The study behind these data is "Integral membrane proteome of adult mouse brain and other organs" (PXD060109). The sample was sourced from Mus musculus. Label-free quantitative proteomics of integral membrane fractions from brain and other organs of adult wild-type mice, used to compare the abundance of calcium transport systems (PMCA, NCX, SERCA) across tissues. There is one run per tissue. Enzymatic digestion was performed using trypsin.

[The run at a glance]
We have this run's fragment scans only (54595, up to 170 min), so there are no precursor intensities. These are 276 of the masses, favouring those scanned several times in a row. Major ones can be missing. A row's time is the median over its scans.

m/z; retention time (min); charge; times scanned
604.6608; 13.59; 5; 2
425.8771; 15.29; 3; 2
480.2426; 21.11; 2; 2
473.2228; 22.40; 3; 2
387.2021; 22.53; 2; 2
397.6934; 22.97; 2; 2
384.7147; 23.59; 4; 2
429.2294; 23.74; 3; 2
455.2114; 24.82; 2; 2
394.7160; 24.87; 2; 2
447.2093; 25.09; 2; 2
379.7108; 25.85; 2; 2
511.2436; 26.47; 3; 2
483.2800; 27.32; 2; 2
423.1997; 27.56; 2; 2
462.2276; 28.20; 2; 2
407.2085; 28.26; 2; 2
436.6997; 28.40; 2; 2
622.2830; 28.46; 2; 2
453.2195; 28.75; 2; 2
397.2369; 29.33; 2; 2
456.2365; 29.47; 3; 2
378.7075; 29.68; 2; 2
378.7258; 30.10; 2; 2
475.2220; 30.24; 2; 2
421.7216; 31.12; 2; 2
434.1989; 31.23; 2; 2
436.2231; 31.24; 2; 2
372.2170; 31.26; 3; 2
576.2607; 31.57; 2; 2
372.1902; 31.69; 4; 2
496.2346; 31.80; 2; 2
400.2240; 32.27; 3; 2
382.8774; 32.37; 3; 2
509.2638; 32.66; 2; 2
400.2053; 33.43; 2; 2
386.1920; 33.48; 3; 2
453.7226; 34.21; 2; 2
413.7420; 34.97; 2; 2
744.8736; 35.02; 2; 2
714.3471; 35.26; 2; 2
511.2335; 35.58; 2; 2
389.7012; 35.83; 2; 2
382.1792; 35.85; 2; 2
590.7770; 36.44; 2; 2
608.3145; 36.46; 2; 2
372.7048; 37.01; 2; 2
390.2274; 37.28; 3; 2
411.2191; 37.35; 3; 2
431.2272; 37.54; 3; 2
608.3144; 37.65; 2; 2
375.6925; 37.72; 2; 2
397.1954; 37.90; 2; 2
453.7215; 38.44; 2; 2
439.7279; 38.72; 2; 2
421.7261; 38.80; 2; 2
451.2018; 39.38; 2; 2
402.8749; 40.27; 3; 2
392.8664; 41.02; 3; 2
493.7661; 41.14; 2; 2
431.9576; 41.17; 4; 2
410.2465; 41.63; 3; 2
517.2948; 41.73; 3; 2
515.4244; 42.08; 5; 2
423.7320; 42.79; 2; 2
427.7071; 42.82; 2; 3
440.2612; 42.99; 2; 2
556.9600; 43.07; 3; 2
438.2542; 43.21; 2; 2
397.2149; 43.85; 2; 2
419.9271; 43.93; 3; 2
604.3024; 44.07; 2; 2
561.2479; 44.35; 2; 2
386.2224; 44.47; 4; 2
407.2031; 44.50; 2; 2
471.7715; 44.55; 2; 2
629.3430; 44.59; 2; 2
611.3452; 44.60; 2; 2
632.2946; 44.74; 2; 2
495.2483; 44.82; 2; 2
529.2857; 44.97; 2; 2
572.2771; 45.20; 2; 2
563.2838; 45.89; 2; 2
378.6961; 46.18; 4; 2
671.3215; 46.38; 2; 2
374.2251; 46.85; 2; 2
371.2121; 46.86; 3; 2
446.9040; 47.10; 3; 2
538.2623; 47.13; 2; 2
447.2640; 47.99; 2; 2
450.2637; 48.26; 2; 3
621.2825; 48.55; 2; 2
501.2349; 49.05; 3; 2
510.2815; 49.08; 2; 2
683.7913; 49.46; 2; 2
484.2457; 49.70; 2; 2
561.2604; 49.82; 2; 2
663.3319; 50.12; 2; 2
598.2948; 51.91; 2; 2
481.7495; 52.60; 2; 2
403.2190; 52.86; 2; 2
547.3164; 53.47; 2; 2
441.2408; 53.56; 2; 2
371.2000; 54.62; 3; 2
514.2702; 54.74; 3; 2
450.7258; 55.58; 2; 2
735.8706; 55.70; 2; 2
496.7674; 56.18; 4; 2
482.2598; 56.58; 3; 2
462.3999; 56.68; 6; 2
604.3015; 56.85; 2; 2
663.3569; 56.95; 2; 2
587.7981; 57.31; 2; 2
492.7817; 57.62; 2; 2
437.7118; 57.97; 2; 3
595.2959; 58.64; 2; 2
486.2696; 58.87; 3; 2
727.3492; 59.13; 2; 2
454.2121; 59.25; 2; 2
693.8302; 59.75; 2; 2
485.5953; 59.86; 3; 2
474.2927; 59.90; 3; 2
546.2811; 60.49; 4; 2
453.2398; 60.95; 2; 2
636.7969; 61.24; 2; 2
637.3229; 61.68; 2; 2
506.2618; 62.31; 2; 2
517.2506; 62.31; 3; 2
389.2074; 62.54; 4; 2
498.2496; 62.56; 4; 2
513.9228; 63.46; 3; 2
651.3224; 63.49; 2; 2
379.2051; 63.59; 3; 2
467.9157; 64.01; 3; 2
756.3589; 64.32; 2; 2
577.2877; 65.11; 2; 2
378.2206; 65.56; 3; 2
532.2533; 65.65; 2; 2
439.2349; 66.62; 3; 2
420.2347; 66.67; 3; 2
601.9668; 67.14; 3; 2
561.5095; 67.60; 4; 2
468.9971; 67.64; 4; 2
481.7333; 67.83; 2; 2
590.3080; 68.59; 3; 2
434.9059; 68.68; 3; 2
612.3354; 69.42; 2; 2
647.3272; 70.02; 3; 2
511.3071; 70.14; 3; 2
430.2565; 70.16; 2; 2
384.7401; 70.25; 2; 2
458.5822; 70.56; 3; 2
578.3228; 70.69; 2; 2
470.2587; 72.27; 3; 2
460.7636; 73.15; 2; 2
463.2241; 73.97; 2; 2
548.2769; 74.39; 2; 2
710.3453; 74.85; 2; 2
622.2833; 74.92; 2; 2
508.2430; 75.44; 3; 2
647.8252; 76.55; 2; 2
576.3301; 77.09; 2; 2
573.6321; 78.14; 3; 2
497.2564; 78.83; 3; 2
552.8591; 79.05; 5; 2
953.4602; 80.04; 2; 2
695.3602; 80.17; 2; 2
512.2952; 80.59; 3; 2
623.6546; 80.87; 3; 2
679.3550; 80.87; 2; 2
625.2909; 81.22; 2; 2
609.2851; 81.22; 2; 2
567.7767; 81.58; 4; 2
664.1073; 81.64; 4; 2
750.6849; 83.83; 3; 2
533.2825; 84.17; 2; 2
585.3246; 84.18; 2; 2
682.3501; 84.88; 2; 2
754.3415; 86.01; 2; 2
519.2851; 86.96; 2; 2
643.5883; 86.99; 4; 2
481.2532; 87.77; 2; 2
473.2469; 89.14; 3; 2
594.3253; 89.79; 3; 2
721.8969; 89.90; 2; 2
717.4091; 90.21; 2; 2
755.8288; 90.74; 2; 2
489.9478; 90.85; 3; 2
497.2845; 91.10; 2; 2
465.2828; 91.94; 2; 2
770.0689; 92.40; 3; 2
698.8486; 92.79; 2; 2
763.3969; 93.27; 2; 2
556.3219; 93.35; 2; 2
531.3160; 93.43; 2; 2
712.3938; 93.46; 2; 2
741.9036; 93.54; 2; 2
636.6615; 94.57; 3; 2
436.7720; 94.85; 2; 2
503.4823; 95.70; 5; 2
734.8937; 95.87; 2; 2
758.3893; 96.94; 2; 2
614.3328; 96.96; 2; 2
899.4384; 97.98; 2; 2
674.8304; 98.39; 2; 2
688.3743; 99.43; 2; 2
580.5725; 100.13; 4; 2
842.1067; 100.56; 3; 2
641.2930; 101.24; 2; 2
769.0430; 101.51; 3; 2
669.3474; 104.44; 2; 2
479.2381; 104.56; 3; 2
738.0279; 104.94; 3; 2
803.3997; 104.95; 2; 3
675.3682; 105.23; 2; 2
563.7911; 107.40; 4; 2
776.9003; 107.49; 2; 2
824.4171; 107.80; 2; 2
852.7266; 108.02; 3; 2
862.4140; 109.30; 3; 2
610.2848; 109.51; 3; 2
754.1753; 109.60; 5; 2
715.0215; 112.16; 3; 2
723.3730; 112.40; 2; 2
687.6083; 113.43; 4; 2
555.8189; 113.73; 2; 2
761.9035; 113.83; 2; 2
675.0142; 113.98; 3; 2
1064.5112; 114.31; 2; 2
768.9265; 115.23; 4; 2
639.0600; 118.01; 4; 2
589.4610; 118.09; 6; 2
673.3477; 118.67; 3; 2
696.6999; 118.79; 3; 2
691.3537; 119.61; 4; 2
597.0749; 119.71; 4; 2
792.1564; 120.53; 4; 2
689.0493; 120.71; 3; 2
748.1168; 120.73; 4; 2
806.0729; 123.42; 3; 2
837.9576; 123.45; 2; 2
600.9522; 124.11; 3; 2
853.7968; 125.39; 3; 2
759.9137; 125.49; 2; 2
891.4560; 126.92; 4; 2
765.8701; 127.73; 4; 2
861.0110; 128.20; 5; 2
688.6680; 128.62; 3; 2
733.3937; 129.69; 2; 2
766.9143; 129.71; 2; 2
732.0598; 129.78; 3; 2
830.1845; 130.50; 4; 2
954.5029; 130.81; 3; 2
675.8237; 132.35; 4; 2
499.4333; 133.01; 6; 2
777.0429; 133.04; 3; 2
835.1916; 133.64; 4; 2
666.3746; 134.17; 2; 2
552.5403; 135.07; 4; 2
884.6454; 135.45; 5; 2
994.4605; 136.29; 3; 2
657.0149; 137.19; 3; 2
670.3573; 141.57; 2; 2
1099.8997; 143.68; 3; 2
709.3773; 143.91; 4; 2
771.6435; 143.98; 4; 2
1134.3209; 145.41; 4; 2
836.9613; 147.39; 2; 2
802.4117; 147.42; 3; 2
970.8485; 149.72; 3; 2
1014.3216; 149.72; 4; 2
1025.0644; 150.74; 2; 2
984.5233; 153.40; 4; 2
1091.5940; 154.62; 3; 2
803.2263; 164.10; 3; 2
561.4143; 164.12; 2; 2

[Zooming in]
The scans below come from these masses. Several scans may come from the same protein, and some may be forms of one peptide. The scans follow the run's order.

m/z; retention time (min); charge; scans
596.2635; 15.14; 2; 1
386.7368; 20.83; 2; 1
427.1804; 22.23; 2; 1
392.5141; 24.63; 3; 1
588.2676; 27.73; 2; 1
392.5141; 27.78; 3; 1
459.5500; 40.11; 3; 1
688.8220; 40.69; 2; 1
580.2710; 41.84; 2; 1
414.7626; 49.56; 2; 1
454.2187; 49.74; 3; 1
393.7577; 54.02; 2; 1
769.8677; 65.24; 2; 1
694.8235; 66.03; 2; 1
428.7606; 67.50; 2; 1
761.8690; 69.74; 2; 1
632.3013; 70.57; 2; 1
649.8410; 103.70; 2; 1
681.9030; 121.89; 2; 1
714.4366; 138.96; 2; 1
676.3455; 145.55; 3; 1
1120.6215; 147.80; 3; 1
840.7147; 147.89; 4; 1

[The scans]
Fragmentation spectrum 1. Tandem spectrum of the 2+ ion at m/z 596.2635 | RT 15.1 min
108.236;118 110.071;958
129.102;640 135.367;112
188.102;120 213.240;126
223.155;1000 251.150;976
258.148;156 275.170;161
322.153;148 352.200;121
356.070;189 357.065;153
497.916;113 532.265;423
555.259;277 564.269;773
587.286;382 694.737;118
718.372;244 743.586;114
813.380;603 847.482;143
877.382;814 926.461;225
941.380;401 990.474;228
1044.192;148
Peak labels:
322.153 y2 +M(ox)R
941.380 y7
251.150 b2 +HL
352.200 b3 +T
877.382 y7-CH4SO
223.155 a2
564.269 p-CH4SO^2+
110.071 imm(H)
Top hit: HLTM(ox)QNEM(ox)R 90%
From: Plasminogen receptor (KT) (Plgrkt, Q9D3P8)

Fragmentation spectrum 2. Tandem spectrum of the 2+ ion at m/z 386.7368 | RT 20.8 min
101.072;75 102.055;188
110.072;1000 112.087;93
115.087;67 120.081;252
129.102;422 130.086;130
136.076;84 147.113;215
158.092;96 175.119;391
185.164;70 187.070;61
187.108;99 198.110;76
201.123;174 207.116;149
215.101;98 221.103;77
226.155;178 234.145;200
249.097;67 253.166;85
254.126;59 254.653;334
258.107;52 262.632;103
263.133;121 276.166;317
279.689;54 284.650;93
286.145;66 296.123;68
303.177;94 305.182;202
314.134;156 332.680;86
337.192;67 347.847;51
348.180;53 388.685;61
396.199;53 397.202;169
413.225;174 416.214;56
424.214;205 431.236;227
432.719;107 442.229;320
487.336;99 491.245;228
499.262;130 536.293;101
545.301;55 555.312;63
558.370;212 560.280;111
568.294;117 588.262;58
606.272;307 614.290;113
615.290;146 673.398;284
Peak labels:
147.113 y1 +K
487.336 y4 +AIR
558.370 y5 +A
279.689 y5^2+
673.398 y6 +D
215.101 b2 +VD
286.145 b3 +A
129.102 y1-H2O
130.086 y1-NH3
187.108 a2
112.087 imm(R-NH3)
Top hit: VDAAIRK 90%
From: Stalled ribosome sensor GCN1 (Gcn1, E9PVA8)
Another precursor seems to contribute: KPSELNGEASK, charge 3, m/z 387.20; its peaks: b2 226.155, y2 234.145, y3 305.182, b4 442.229, y5 491.245, b5 555.312

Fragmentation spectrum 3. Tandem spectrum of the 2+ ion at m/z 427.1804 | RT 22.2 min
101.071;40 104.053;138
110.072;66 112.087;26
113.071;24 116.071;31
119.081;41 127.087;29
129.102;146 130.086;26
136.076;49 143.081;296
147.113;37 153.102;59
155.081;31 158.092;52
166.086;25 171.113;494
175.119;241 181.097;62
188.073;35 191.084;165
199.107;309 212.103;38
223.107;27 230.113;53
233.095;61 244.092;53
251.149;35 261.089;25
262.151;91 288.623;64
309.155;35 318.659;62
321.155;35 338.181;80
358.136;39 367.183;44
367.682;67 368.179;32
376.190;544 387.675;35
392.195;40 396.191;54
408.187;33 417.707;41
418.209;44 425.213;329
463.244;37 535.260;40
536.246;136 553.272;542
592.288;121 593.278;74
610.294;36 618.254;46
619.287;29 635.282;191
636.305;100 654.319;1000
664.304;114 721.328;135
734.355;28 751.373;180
Peak labels:
147.113 y1 +K
392.195 y3 +NM
635.282 y5 +NE
129.102 y1-H2O
130.086 y1-NH3
618.254 y5-NH3
191.084 a2
104.053 imm(M)
Top hit: SMNENMK 90%
From: Plasminogen receptor (KT) (Plgrkt, Q9D3P8)

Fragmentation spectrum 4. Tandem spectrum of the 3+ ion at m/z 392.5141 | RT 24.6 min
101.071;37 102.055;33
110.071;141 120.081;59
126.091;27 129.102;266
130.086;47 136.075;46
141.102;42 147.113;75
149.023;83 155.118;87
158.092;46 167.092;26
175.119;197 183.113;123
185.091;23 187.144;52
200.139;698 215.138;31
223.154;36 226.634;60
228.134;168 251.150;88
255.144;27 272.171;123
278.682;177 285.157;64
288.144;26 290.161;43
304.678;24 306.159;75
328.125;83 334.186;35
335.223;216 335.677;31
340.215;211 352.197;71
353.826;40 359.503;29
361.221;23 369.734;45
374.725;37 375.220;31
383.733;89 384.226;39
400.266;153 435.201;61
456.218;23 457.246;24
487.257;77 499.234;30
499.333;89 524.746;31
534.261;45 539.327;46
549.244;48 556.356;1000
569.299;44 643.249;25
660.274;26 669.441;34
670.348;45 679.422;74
Compared with scan 1, the neutral mass is about 15.99 Da lighter. The peaks in common include scan 1's b2 and b3. Shifted by that mass: scan 1's y2 to 306.159.
Peak labels:
175.119 y1 +R
306.159 y2 +M
435.201 y3 +E
549.244 y4 +N
251.150 b2 +HL
352.197 b3 +T
499.234 b4 +M(ox)
158.092 y1-NH3
660.274 y5-NH3
334.186 b3-H2O
223.154 a2
101.071 imm(Q)
102.055 imm(E)
110.071 imm(H)
Top hit: HLTM(ox)QNEMR 90%
From: Plasminogen receptor (KT) (Plgrkt, Q9D3P8)
Another precursor seems to contribute: NLGVKPR, charge 2, m/z 392.24; its peaks: b2 228.134, y2 272.171, b3 285.157, b4 384.226, y3 400.266, y4 499.333, y5 556.356, y6 669.441

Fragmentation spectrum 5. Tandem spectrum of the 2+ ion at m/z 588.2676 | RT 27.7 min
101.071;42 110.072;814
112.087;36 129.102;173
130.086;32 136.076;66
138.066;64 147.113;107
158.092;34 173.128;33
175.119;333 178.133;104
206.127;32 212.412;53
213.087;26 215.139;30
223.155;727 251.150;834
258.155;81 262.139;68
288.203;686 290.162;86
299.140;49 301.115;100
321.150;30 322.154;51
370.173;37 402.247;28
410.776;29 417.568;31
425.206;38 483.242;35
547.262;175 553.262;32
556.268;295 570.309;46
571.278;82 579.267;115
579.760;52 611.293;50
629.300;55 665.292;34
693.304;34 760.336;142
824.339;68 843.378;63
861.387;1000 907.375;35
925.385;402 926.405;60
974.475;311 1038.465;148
Against scan 1, this peptide measures about 15.99 Da lighter. Recurring here: scan 1's b2 and y2. Moved by the same mass: that scan's y7 to 925.385.
Peak labels:
175.119 y1 +R
322.154 y2 +M(ox)
693.304 y5 +QNE
824.339 y6 +M
925.385 y7 +T
1038.465 y8 +L
251.150 b2 +HL
483.242 b4 +TM
611.293 b5 +Q
158.092 y1-NH3
258.155 y2-CH4SO
629.300 y5-CH4SO
760.336 y6-CH4SO
861.387 y7-CH4SO
907.375 y7-H2O
974.475 y8-CH4SO
223.155 a2
556.268 p-CH4SO^2+
579.267 p-H2O^2+
579.760 p-NH3^2+
215.139 internal-LT
101.071 imm(Q)
110.072 imm(H)
112.087 imm(R-NH3)
Top hit: HLTMQNEM(ox)R 99%
From: Plasminogen receptor (KT) (Plgrkt, Q9D3P8)

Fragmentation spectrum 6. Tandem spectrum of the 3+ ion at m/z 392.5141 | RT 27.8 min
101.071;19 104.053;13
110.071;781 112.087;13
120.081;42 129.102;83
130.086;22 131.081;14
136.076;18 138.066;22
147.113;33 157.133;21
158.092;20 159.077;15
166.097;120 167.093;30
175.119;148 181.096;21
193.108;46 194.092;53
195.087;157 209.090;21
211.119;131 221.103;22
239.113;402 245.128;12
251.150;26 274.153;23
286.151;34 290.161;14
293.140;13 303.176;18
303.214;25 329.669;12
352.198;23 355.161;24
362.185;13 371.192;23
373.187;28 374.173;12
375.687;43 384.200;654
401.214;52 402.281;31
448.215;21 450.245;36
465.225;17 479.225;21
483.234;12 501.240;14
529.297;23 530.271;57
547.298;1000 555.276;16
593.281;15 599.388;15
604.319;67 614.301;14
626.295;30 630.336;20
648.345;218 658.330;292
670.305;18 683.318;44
The same precursor as scan 4, but 3 min later. A modification may sit on another residue here, which would move the fragments between the two sites. Recurring here: scan 4's b2, b3 and y1.
Peak labels:
175.119 y1 +R
251.150 b2 +HL
352.198 b3 +T
483.234 b4 +M
158.092 y1-NH3
501.240 y4-CH4SO
465.225 b4-H2O
593.281 b5-H2O
101.071 imm(Q)
104.053 imm(M)
110.071 imm(H)
112.087 imm(R-NH3)
Top hit: HLTMQNEM(ox)R 75%; or HLTM(ox)QNEMR 5%
The fragments leave the site open.
From: Plasminogen receptor (KT) (Plgrkt, Q9D3P8), if the peptide is right

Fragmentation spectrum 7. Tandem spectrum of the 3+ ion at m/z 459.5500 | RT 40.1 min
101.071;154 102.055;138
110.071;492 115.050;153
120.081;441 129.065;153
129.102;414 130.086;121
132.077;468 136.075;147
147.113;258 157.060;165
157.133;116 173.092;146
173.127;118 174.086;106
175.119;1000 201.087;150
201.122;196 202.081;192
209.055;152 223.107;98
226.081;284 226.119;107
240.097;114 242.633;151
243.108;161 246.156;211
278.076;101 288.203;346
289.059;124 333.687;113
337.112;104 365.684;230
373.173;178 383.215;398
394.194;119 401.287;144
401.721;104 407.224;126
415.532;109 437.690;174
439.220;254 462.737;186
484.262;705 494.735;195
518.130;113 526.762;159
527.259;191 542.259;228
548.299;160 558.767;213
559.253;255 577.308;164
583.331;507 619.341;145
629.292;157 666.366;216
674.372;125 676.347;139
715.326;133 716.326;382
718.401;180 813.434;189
Peak labels:
175.119 y1 +R
246.156 y2 +A
383.215 y3 +H
484.262 y4 +T
242.633 y4^2+
583.331 y5 +V
365.684 y6^2+ +M(ox)
439.220 y7^2+ +F
243.108 b2 +NQ
666.366 y6-CH4SO
333.687 y6-CH4SO^2+
813.434 y7-CH4SO
407.224 y7-CH4SO^2+
494.735 y8-H2O^2+
558.767 y9-H2O^2+
559.253 y9-NH3^2+
226.081 b2-NH3
101.071 imm(Q)
102.055 imm(E)
110.071 imm(H)
120.081 imm(F)
Top hit: NQQEFM(ox)VTHAR 99%
From: Plasminogen receptor (KT) (Plgrkt, Q9D3P8)

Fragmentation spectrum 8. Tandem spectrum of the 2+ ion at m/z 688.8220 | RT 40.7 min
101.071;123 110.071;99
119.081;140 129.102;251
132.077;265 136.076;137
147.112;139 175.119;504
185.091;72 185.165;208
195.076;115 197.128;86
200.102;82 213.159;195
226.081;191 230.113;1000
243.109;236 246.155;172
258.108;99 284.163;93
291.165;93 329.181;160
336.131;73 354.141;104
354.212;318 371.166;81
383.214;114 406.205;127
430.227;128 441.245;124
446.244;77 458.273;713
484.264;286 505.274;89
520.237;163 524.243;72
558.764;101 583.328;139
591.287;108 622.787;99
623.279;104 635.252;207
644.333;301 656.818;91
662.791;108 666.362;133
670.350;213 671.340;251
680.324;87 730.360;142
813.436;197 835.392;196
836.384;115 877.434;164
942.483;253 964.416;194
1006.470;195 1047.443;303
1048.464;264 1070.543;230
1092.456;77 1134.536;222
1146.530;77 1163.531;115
The same neutral mass as scan 7, in a different charge state. The peaks in common include that scan's b2, y1, y2, y3, y4 and y5.
Peak labels:
175.119 y1 +R
246.155 y2 +A
383.214 y3 +H
484.264 y4 +T
583.328 y5 +V
730.360 y6 +M(ox)
877.434 y7 +F
1006.470 y8 +E
1134.536 y9 +Q
243.109 b2 +NQ
371.166 b3 +Q
666.362 y6-CH4SO
813.436 y7-CH4SO
942.483 y8-CH4SO
1070.543 y9-CH4SO
558.764 y9-H2O^2+
622.787 y10-H2O^2+
623.279 y10-NH3^2+
226.081 b2-NH3
354.141 b3-NH3
656.818 p-CH4SO^2+
101.071 imm(Q)
110.071 imm(H)
Top hit: NQQEFM(ox)VTHAR 99%
From: Plasminogen receptor (KT) (Plgrkt, Q9D3P8)

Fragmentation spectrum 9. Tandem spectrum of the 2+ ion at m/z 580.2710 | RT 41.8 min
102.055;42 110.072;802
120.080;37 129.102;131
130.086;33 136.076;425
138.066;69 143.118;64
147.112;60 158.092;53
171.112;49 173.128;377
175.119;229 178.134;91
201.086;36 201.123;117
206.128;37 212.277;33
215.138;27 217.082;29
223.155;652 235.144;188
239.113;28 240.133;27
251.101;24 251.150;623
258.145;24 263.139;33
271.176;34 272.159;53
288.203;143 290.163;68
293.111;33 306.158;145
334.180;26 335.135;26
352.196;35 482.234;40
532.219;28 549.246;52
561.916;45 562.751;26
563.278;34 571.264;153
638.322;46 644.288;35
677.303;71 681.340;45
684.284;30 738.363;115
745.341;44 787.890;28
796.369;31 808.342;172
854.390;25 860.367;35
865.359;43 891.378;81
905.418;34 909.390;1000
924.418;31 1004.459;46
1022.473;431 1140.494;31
Relative to scan 4, this peptide measures about 15.99 Da lighter. Recurring here: scan 4's b2, b3, y1, y2 and y4.
Peak labels:
175.119 y1 +R
306.158 y2 +M
549.246 y4 +NE
677.303 y5 +Q
808.342 y6 +M
909.390 y7 +T
1022.473 y8 +L
251.150 b2 +HL
352.196 b3 +T
854.390 b7
158.092 y1-NH3
532.219 y4-NH3
891.378 y7-H2O
1004.459 y8-H2O
223.155 a2
571.264 p-H2O^2+
215.138 internal-LT
102.055 imm(E)
110.072 imm(H)
Top hit: HLTMQNEMR 99%
From: Plasminogen receptor (KT) (Plgrkt, Q9D3P8)

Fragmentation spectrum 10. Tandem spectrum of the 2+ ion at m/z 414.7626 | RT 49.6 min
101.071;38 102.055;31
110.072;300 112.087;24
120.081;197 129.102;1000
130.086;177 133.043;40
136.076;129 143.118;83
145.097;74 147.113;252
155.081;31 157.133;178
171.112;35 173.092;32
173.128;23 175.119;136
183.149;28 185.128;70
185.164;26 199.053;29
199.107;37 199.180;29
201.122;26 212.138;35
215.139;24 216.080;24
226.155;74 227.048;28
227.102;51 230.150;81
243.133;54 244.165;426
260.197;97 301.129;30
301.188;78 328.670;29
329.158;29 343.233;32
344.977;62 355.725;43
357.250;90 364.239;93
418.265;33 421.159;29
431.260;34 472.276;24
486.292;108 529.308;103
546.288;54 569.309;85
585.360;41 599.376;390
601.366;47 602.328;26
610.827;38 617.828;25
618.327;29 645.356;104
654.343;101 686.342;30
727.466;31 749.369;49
Peak labels:
147.113 y1 +K
244.165 y2 +P
357.250 y3 +L
486.292 y4 +E
599.376 y5 +L
727.466 y6 +K
364.239 y6^2+
230.150 b2 +TK
343.233 b3 +L
472.276 b4 +E
585.360 b5 +L
129.102 y1-H2O
130.086 y1-NH3
226.155 y2-H2O
355.725 y6-NH3^2+
212.138 b2-H2O
102.055 imm(E)
Top hit: TKLELPK 99%
From: Plasminogen receptor (KT) (Plgrkt, Q9D3P8)

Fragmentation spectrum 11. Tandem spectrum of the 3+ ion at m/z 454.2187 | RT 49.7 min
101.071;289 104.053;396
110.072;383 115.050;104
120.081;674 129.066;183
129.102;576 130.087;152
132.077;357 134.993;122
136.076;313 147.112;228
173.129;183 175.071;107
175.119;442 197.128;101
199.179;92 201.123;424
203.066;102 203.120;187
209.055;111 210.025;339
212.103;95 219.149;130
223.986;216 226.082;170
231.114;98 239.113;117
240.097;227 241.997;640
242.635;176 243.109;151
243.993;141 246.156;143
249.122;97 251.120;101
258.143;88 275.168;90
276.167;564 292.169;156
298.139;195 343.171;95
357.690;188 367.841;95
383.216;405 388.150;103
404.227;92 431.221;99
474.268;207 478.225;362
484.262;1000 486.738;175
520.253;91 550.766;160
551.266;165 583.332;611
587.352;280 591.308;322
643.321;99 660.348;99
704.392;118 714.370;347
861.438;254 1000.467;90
Against scan 7, the neutral mass is about 15.99 Da lighter. Recurring here: scan 7's b2, y1, y2, y3, y4, y4^2+ and y5. Shifted by that mass, divided by the ion's charge: scan 7's y6^2+ to 357.690, y7^2+ to 431.221.
Peak labels:
175.119 y1 +R
246.156 y2 +A
383.216 y3 +H
484.262 y4 +T
242.635 y4^2+
583.332 y5 +V
292.169 y5^2+
714.370 y6 +M
357.690 y6^2+
861.438 y7 +F
431.221 y7^2+
243.109 b2 +NQ
486.738 y8-H2O^2+
550.766 y9-H2O^2+
551.266 y9-NH3^2+
226.082 b2-NH3
343.171 a3
173.129 internal-VT-CO
201.123 internal-VT
239.113 internal-TH
101.071 imm(Q)
104.053 imm(M)
110.072 imm(H)
120.081 imm(F)
Top hit: NQQEFMVTHAR 99%
From: Plasminogen receptor (KT) (Plgrkt, Q9D3P8)

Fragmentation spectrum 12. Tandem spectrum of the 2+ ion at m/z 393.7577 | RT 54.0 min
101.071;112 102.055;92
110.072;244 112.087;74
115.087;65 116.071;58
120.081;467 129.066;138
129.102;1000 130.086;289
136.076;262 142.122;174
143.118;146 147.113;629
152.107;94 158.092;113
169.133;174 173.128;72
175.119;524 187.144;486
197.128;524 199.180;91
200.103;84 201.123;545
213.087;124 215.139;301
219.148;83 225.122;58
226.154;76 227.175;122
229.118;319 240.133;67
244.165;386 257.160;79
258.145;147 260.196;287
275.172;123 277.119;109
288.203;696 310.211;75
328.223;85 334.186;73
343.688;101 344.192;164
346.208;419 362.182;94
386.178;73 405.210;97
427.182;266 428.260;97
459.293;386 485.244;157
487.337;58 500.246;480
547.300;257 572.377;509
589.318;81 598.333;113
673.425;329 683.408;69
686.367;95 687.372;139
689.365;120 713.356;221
Peak labels:
147.113 y1 +K
275.172 y2 +Q
346.208 y3 +A
459.293 y4 +I
572.377 y5 +I
673.425 y6 +T
215.139 b2 +LT
328.223 b3 +I
129.102 y1-H2O
130.086 y1-NH3
257.160 y2-H2O
258.145 y2-NH3
197.128 b2-H2O
310.211 b3-H2O
187.144 a2
101.071 imm(Q)
Top hit: LTIIAQK 99%
From: Stalled ribosome sensor GCN1 (Gcn1, E9PVA8)

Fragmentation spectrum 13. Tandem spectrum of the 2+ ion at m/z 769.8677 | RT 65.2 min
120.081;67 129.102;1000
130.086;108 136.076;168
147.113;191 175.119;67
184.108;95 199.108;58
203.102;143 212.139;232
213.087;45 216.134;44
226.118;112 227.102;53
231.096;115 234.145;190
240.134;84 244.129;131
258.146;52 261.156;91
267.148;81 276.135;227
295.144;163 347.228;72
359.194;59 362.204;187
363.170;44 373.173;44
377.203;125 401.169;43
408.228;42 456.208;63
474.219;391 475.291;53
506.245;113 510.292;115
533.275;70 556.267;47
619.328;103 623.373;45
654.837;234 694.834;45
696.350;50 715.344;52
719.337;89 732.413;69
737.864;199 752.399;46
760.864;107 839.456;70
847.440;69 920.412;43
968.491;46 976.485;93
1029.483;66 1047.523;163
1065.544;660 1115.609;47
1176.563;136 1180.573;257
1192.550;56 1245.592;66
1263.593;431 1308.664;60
Peak labels:
147.113 y1 +K
377.203 y3 +TE
506.245 y4 +E
619.328 y5 +L
732.413 y6 +I
847.440 y7 +D
976.485 y8 +E
1047.523 y9 +A
1176.563 y10 +E
696.350 y12^2+ +KS
276.135 b2 +M(ox)K
363.170 b3 +S
920.412 b8
1263.593 b11 +LET
129.102 y1-H2O
130.086 y1-NH3
258.146 y2-H2O
359.194 y3-H2O
1245.592 y11-H2O
212.139 b2-CH4SO
737.864 p-CH4SO^2+
760.864 p-H2O^2+
Top hit: M(ox)KSEAEDILETEK 99%
From: Plasminogen receptor (KT) (Plgrkt, Q9D3P8)
Another precursor seems to contribute: TEKDPESELYLSK, charge 2, m/z 769.88; its peaks: b2 231.096, y2 234.145, y3 347.228, b4 474.219, y4 510.292, y5 623.373, y7 839.456, y8 968.491, y9 1065.544, y10 1180.573, y11 1308.664

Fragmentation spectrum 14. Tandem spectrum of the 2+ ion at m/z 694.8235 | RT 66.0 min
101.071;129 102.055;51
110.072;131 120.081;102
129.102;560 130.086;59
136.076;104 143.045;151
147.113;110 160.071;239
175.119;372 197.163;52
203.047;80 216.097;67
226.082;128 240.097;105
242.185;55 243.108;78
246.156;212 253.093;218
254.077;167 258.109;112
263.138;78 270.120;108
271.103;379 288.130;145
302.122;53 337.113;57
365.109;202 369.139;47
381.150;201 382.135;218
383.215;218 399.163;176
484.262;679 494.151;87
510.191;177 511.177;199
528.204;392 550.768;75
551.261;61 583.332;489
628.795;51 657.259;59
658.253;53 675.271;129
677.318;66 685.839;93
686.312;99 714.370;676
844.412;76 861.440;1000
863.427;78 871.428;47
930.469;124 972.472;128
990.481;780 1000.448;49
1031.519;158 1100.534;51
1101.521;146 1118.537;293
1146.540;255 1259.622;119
Relative to scan 11, the neutral mass is about 28.00 Da heavier. Shared peaks include scan 11's y1, y2, y3, y4, y5, y6 and y7. Moved by the same mass: that scan's b2 to 271.103.
Peak labels:
175.119 y1 +R
246.156 y2 +A
383.215 y3 +H
484.262 y4 +T
583.332 y5 +V
714.370 y6 +M
861.440 y7 +F
990.481 y8 +E
1118.537 y9 +Q
143.045 b1 +(fo)-N
271.103 b2 +Q
399.163 b3 +Q
528.204 b4 +E
675.271 b5 +F
844.412 y7-NH3
972.472 y8-H2O
1100.534 y9-H2O
1101.521 y9-NH3
550.768 y9-H2O^2+
551.261 y9-NH3^2+
253.093 b2-H2O
254.077 b2-NH3
381.150 b3-H2O
382.135 b3-NH3
510.191 b4-H2O
511.177 b4-NH3
657.259 b5-H2O
658.253 b5-NH3
243.108 a2
686.312 p-NH3^2+
240.097 internal-QE-H2O
258.109 internal-QE
101.071 imm(Q)
102.055 imm(E)
110.072 imm(H)
120.081 imm(F)
Top hit: (fo)-NQQEFMVTHAR 70%
From: Plasminogen receptor (KT) (Plgrkt, Q9D3P8), if the peptide is right

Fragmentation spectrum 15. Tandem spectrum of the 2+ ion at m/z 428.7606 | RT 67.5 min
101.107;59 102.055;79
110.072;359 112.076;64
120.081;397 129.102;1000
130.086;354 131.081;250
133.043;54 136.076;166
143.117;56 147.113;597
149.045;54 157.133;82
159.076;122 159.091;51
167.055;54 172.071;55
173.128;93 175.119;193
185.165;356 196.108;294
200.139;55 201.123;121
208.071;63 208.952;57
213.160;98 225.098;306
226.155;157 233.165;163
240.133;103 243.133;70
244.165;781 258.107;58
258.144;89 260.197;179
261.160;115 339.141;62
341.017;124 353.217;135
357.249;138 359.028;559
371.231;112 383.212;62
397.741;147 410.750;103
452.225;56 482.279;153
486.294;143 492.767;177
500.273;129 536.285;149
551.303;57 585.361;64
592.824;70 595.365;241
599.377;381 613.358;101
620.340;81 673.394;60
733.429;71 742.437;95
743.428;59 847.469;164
Against scan 10, the neutral mass is about 28.00 Da heavier. The peaks in common include scan 10's y1, y2, y3, y4 and y5. Shifted by that mass: that scan's b2 to 258.144, b3 to 371.231, b4 to 500.273, b5 to 613.358.
Peak labels:
147.113 y1 +K
244.165 y2 +P
357.249 y3 +L
486.294 y4 +E
599.377 y5 +L
258.144 b2 +(fo)-TK
371.231 b3 +L
500.273 b4 +E
613.358 b5 +L
129.102 y1-H2O
130.086 y1-NH3
226.155 y2-H2O
240.133 b2-H2O
353.217 b3-H2O
102.055 a1
585.361 a5
101.107 imm(K)
Top hit: (fo)-TKLELPK 80%; or T(fo)KLELPK 10%
The fragments leave the site open.
From: Plasminogen receptor (KT) (Plgrkt, Q9D3P8)

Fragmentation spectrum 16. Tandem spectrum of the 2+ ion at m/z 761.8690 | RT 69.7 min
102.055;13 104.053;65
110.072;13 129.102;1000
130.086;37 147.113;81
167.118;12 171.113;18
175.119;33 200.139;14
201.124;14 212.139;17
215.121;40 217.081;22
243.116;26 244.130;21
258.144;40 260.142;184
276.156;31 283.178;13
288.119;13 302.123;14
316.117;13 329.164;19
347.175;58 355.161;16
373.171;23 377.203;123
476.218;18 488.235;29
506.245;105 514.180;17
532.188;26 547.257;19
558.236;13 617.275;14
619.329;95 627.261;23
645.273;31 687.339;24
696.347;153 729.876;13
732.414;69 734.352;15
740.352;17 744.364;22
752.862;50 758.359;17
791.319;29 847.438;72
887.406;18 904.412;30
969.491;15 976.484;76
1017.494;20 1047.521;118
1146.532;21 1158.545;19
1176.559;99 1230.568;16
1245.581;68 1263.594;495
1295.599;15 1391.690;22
Relative to scan 13, the neutral mass is about 16.00 Da lighter. The peaks in common include that scan's y4, y5, y6, y7, y8, y9, y10 and y12^2+. Moved by the same mass: that scan's b2 to 260.142, b3 to 347.175, b8 to 904.412.
Peak labels:
147.113 y1 +K
276.156 y2 +E
377.203 y3 +T
506.245 y4 +E
619.329 y5 +L
732.414 y6 +I
847.438 y7 +D
976.484 y8 +E
1047.521 y9 +A
1176.559 y10 +E
1263.594 y11 +S
1391.690 y12 +K
696.347 y12^2+
260.142 b2 +MK
347.175 b3 +S
476.218 b4 +E
547.257 b5 +A
791.319 b7 +ED
904.412 b8 +I
1017.494 b9 +L
1146.532 b10 +E
129.102 y1-H2O
130.086 y1-NH3
258.144 y2-H2O
488.235 y4-H2O
1158.545 y10-H2O
1245.581 y11-H2O
687.339 y12-H2O^2+
243.116 b2-NH3
329.164 b3-H2O
752.862 p-H2O^2+
217.081 internal-SE
288.119 internal-SEA
316.117 internal-AED
102.055 imm(E)
104.053 imm(M)
Top hit: MKSEAEDILETEK 99%
From: Plasminogen receptor (KT) (Plgrkt, Q9D3P8)

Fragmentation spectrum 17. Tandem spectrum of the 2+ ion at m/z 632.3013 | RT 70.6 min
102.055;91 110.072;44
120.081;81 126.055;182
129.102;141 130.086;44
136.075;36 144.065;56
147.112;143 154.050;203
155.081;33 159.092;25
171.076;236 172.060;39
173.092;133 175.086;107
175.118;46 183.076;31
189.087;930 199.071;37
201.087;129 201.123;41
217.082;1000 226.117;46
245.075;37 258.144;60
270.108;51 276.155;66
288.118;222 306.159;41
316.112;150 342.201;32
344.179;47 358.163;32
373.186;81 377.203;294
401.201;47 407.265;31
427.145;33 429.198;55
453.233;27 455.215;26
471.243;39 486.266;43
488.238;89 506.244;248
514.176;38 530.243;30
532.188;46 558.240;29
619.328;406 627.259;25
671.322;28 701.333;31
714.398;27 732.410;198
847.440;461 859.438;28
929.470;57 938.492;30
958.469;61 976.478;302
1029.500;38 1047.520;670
Relative to scan 16, the neutral mass is about 259.14 Da lighter. Recurring here: that scan's y2, y3, y4, y5, y6, y7, y8 and y9. Shifted by that mass: that scan's b4 to 217.082 (b2 here), b5 to 288.118 (b3 here), b7 to 532.188 (b5 here).
Peak labels:
147.112 y1 +K
276.155 y2 +E
377.203 y3 +T
506.244 y4 +E
619.328 y5 +L
732.410 y6 +I
847.440 y7 +D
976.478 y8 +E
1047.520 y9 +A
217.082 b2 +SE
288.118 b3 +A
532.188 b5 +ED
129.102 y1-H2O
130.086 y1-NH3
258.144 y2-H2O
488.238 y4-H2O
714.398 y6-H2O
958.469 y8-H2O
1029.500 y9-H2O
199.071 b2-H2O
270.108 b3-H2O
514.176 b5-H2O
627.259 b6-H2O
189.087 a2
173.092 internal-EA-CO
183.076 internal-EA-H2O
201.087 internal-EA
245.075 internal-ED
316.112 internal-AED
342.201 internal-DIL
344.179 internal-LET
358.163 internal-EDI
429.198 internal-AEDI
471.243 internal-EDIL
102.055 imm(E)
Top hit: SEAEDILETEK 99%
From: Plasminogen receptor (KT) (Plgrkt, Q9D3P8)

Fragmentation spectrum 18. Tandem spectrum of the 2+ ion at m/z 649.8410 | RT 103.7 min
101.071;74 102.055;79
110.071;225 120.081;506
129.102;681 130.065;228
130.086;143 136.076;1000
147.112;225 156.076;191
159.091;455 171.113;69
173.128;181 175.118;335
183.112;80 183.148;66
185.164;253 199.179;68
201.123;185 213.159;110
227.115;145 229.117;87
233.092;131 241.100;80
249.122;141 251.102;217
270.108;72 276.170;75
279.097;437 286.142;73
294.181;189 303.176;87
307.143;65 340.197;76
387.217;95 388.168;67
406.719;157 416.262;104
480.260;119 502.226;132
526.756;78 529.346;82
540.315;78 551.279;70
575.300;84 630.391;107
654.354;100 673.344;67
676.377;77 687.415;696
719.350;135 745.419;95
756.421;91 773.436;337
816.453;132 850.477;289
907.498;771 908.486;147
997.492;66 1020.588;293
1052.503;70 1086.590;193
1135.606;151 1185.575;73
Peak labels:
175.118 y1 +R
303.176 y2 +Q
416.262 y3 +L
529.346 y4 +L
630.391 y5 +T
687.415 y6 +G
850.477 y7 +Y
907.498 y8 +G
1020.588 y9 +L
1135.606 y10 +D
279.097 b2 +YD
251.102 a2
286.142 internal-DLG
101.071 imm(Q)
136.076 imm(Y)
Top hit: YDLGYGTLLQR 99%
From: Plasminogen receptor (KT) (Plgrkt, Q9D3P8)

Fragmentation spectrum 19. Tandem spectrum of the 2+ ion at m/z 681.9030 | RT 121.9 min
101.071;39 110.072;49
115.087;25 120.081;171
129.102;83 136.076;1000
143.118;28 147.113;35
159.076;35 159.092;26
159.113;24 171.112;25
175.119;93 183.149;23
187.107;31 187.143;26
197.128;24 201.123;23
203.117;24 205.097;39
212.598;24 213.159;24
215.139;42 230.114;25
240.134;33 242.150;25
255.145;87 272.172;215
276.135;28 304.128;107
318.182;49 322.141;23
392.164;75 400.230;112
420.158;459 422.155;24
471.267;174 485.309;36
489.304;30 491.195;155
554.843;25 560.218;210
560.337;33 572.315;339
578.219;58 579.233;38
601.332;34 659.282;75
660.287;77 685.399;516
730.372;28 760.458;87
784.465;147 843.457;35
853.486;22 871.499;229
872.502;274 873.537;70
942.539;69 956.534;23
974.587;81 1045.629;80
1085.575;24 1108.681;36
Peak labels:
147.113 y1 +K
489.304 y5
560.337 y6 +A
760.458 y8 +SL
873.537 y9 +I
974.587 y10 +T
1045.629 y11 +A
205.097 b2 +FG
318.182 b3 +I
129.102 y1-H2O
120.081 imm(F)
Top hit: FGIATISLATGALK 90%
From: Plasminogen receptor (KT) (Plgrkt, Q9D3P8)

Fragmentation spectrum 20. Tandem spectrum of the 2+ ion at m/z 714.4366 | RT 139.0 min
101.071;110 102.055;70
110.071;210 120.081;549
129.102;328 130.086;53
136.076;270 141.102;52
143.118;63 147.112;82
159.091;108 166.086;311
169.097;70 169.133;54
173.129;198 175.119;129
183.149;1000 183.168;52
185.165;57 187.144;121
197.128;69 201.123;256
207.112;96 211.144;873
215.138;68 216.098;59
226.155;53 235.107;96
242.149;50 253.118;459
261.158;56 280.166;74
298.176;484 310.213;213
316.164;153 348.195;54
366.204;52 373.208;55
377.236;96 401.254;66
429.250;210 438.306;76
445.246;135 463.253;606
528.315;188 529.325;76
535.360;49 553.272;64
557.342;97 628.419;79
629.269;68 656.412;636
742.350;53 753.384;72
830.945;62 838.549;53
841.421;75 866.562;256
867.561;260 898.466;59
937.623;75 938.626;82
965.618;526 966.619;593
Peak labels:
166.086 y1 +F
253.118 y2 +S
366.204 y3 +L
463.253 y4 +P
226.155 b2 +KP
557.342 b5 +AFL
656.412 b6 +V
377.236 b7^2+ +P
965.618 b9 +IV
235.107 y2-H2O
348.195 y3-H2O
445.246 y4-H2O
280.166 b3-NH3
628.419 a6
937.623 a9
298.176 internal-PLS
310.213 internal-LVP
316.164 internal-PAF
429.250 internal-PAFL
528.315 internal-PAFLV
120.081 imm(F)
938.626 a9 isotope
966.619 b9 isotope
Top hit: KPAFLVPIVPLSF 99%
From: Plasminogen receptor (KT) (Plgrkt, Q9D3P8)

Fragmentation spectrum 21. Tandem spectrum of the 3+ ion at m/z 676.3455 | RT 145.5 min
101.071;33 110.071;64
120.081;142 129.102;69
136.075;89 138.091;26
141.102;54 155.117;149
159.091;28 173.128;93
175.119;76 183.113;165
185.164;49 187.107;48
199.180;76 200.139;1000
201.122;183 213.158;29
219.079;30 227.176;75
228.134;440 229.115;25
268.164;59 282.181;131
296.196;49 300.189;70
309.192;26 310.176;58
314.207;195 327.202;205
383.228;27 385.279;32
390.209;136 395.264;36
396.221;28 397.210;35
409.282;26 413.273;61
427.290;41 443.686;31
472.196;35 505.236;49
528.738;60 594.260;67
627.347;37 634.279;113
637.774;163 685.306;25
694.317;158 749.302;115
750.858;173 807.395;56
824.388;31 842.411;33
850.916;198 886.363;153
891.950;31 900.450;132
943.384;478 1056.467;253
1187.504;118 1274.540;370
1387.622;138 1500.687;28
Peak labels:
175.119 y1 +R
390.209 y3 +NT
505.236 y4 +D
634.279 y5 +E
749.302 y6 +D
886.363 y7 +H
443.686 y7^2+
943.384 y8 +G
472.196 y8^2+
1056.467 y9 +L
528.738 y9^2+
1187.504 y10 +M
594.260 y10^2+
1274.540 y11 +S
637.774 y11^2+
1387.622 y12 +L
694.317 y12^2+
750.858 y13^2+ +L
807.395 y14^2+ +L
850.916 y15^2+ +S
900.450 y16^2+ +V
228.134 b2 +NL
327.202 b3 +V
685.306 y12-H2O^2+
842.411 y15-NH3^2+
309.192 b3-H2O
310.176 b3-NH3
396.221 b4-H2O
397.210 b4-NH3
200.139 a2
173.128 internal-SL-CO
183.113 internal-SL-H2O
185.164 internal-LV-CO
187.107 internal-VS
199.180 internal-LL-CO
201.122 internal-SL
213.158 internal-LV
219.079 internal-SM
227.176 internal-LL
282.181 internal-LVS-H2O
296.196 internal-SLL-H2O
300.189 internal-LVS
314.207 internal-SLL
413.273 internal-LVSL
427.290 internal-SLLL
110.071 imm(H)
Top hit: NLVSLLLSMLGHDEDNTR 99%
From: Stalled ribosome sensor GCN1 (Gcn1, E9PVA8)

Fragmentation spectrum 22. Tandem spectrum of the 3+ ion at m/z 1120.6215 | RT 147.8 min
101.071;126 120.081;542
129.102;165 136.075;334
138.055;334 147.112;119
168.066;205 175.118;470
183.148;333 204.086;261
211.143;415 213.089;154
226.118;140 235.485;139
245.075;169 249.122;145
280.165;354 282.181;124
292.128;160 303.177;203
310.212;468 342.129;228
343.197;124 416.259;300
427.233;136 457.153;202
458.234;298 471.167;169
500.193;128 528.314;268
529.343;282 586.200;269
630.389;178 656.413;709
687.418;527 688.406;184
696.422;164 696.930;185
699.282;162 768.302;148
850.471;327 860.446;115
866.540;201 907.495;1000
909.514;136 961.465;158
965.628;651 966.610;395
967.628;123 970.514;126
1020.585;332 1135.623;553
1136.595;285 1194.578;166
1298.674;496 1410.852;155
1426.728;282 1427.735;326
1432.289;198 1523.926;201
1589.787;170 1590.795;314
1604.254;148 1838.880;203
Relative to scan 18, the neutral mass is about 2061.18 Da heavier. Shared peaks include that scan's y3, y4, y5, y6, y7, y8, y9 and y10.
Peak labels:
175.118 y1 +R
303.177 y2 +Q
416.259 y3 +L
529.343 y4 +L
630.389 y5 +T
687.418 y6 +G
850.471 y7 +Y
907.495 y8 +G
1020.585 y9 +L
1135.623 y10 +D
1298.674 y11 +Y
1426.728 y12 +Q
1589.787 y13 +Y
656.413 b6
866.540 b8 +PI
965.628 b9 +V
280.165 b3-NH3
427.233 b4-NH3
696.422 b13-H2O^2+
696.930 b13-NH3^2+
183.148 internal-PI-CO
211.143 internal-PI
249.122 internal-FT
292.128 internal-YQ
310.212 internal-LVP
528.314 internal-PAFLV
101.071 imm(Q)
120.081 imm(F)
136.075 imm(Y)
1427.735 y12 isotope
1590.795 y13 isotope
Top hit: KPAFLVPIVPLSFIFTYQYDLGYGTLLQR 99%
From: Plasminogen receptor (KT) (Plgrkt, Q9D3P8)

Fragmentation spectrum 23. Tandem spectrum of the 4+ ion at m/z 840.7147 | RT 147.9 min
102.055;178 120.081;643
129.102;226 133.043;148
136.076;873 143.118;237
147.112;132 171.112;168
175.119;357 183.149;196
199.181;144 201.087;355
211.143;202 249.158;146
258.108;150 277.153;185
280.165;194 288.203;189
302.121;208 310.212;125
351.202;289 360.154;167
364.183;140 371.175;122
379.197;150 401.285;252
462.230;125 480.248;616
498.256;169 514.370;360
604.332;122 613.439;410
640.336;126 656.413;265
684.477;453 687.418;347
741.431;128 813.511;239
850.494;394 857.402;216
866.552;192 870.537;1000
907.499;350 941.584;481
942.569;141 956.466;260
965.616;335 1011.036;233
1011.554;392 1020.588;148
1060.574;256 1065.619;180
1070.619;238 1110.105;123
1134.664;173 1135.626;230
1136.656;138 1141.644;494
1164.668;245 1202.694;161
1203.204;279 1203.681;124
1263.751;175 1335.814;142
The same neutral mass as scan 22, at another charge and at about the same time. Shared peaks include that scan's b6, b8, b9, y1, y6, y8, y9 and y10.
Peak labels:
175.119 y1 +R
687.418 y6
850.494 y7 +Y
907.499 y8 +G
1020.588 y9 +L
1135.626 y10 +D
656.413 b6
866.552 b8 +PI
965.616 b9 +V
280.165 b3-NH3
310.212 internal-LVP
120.081 imm(F)
136.076 imm(Y)
Top hit: KPAFLVPIVPLSFIFTYQYDLGYGTLLQR 90%
From: Plasminogen receptor (KT) (Plgrkt, Q9D3P8)

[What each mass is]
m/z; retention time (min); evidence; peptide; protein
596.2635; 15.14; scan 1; HLTM(ox)QNEM(ox)R; Plgrkt
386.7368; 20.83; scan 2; VDAAIRK; Gcn1
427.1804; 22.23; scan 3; SMNENMK; Plgrkt
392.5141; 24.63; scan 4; HLTM(ox)QNEMR; Plgrkt
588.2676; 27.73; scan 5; HLTMQNEM(ox)R; Plgrkt
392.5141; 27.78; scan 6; HLTMQNEM(ox)R (uncertain); Plgrkt, if the peptide is right
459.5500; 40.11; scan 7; NQQEFM(ox)VTHAR; Plgrkt
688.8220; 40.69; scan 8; NQQEFM(ox)VTHAR; Plgrkt
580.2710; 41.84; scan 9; HLTMQNEMR; Plgrkt
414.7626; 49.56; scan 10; TKLELPK; Plgrkt
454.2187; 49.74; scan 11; NQQEFMVTHAR; Plgrkt
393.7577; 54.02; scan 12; LTIIAQK; Gcn1
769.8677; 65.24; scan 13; M(ox)KSEAEDILETEK; Plgrkt
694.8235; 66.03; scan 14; (fo)-NQQEFMVTHAR (uncertain); Plgrkt, if the peptide is right
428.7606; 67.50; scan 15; (fo)-TKLELPK (site uncertain); Plgrkt
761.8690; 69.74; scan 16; MKSEAEDILETEK; Plgrkt
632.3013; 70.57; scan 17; SEAEDILETEK; Plgrkt
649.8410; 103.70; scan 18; YDLGYGTLLQR; Plgrkt
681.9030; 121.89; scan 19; FGIATISLATGALK; Plgrkt
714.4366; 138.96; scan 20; KPAFLVPIVPLSF; Plgrkt
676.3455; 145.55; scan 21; NLVSLLLSMLGHDEDNTR; Gcn1
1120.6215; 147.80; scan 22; KPAFLVPIVPLSFIFTYQYDLGYGTLLQR; Plgrkt
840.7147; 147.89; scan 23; KPAFLVPIVPLSFIFTYQYDLGYGTLLQR; Plgrkt

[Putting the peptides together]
- Scans 1, 3, 4, 5, 7, 8, 9, 10, 11, 13, 15, 16, 17, 18, 19, 20, 22 and 23: 10 peptides of Plasminogen receptor (KT) (Plgrkt, Q9D3P8). These scans cover residues 8-25, 31-39, 61-74 and 77-125 of its 147 residues. Scans 6 and 14 may belong here too.
- Scans 2, 12 and 21: 3 peptides of Stalled ribosome sensor GCN1 (Gcn1, E9PVA8). These scans cover residues 353-359 and 2419-2443 of its 2671 residues.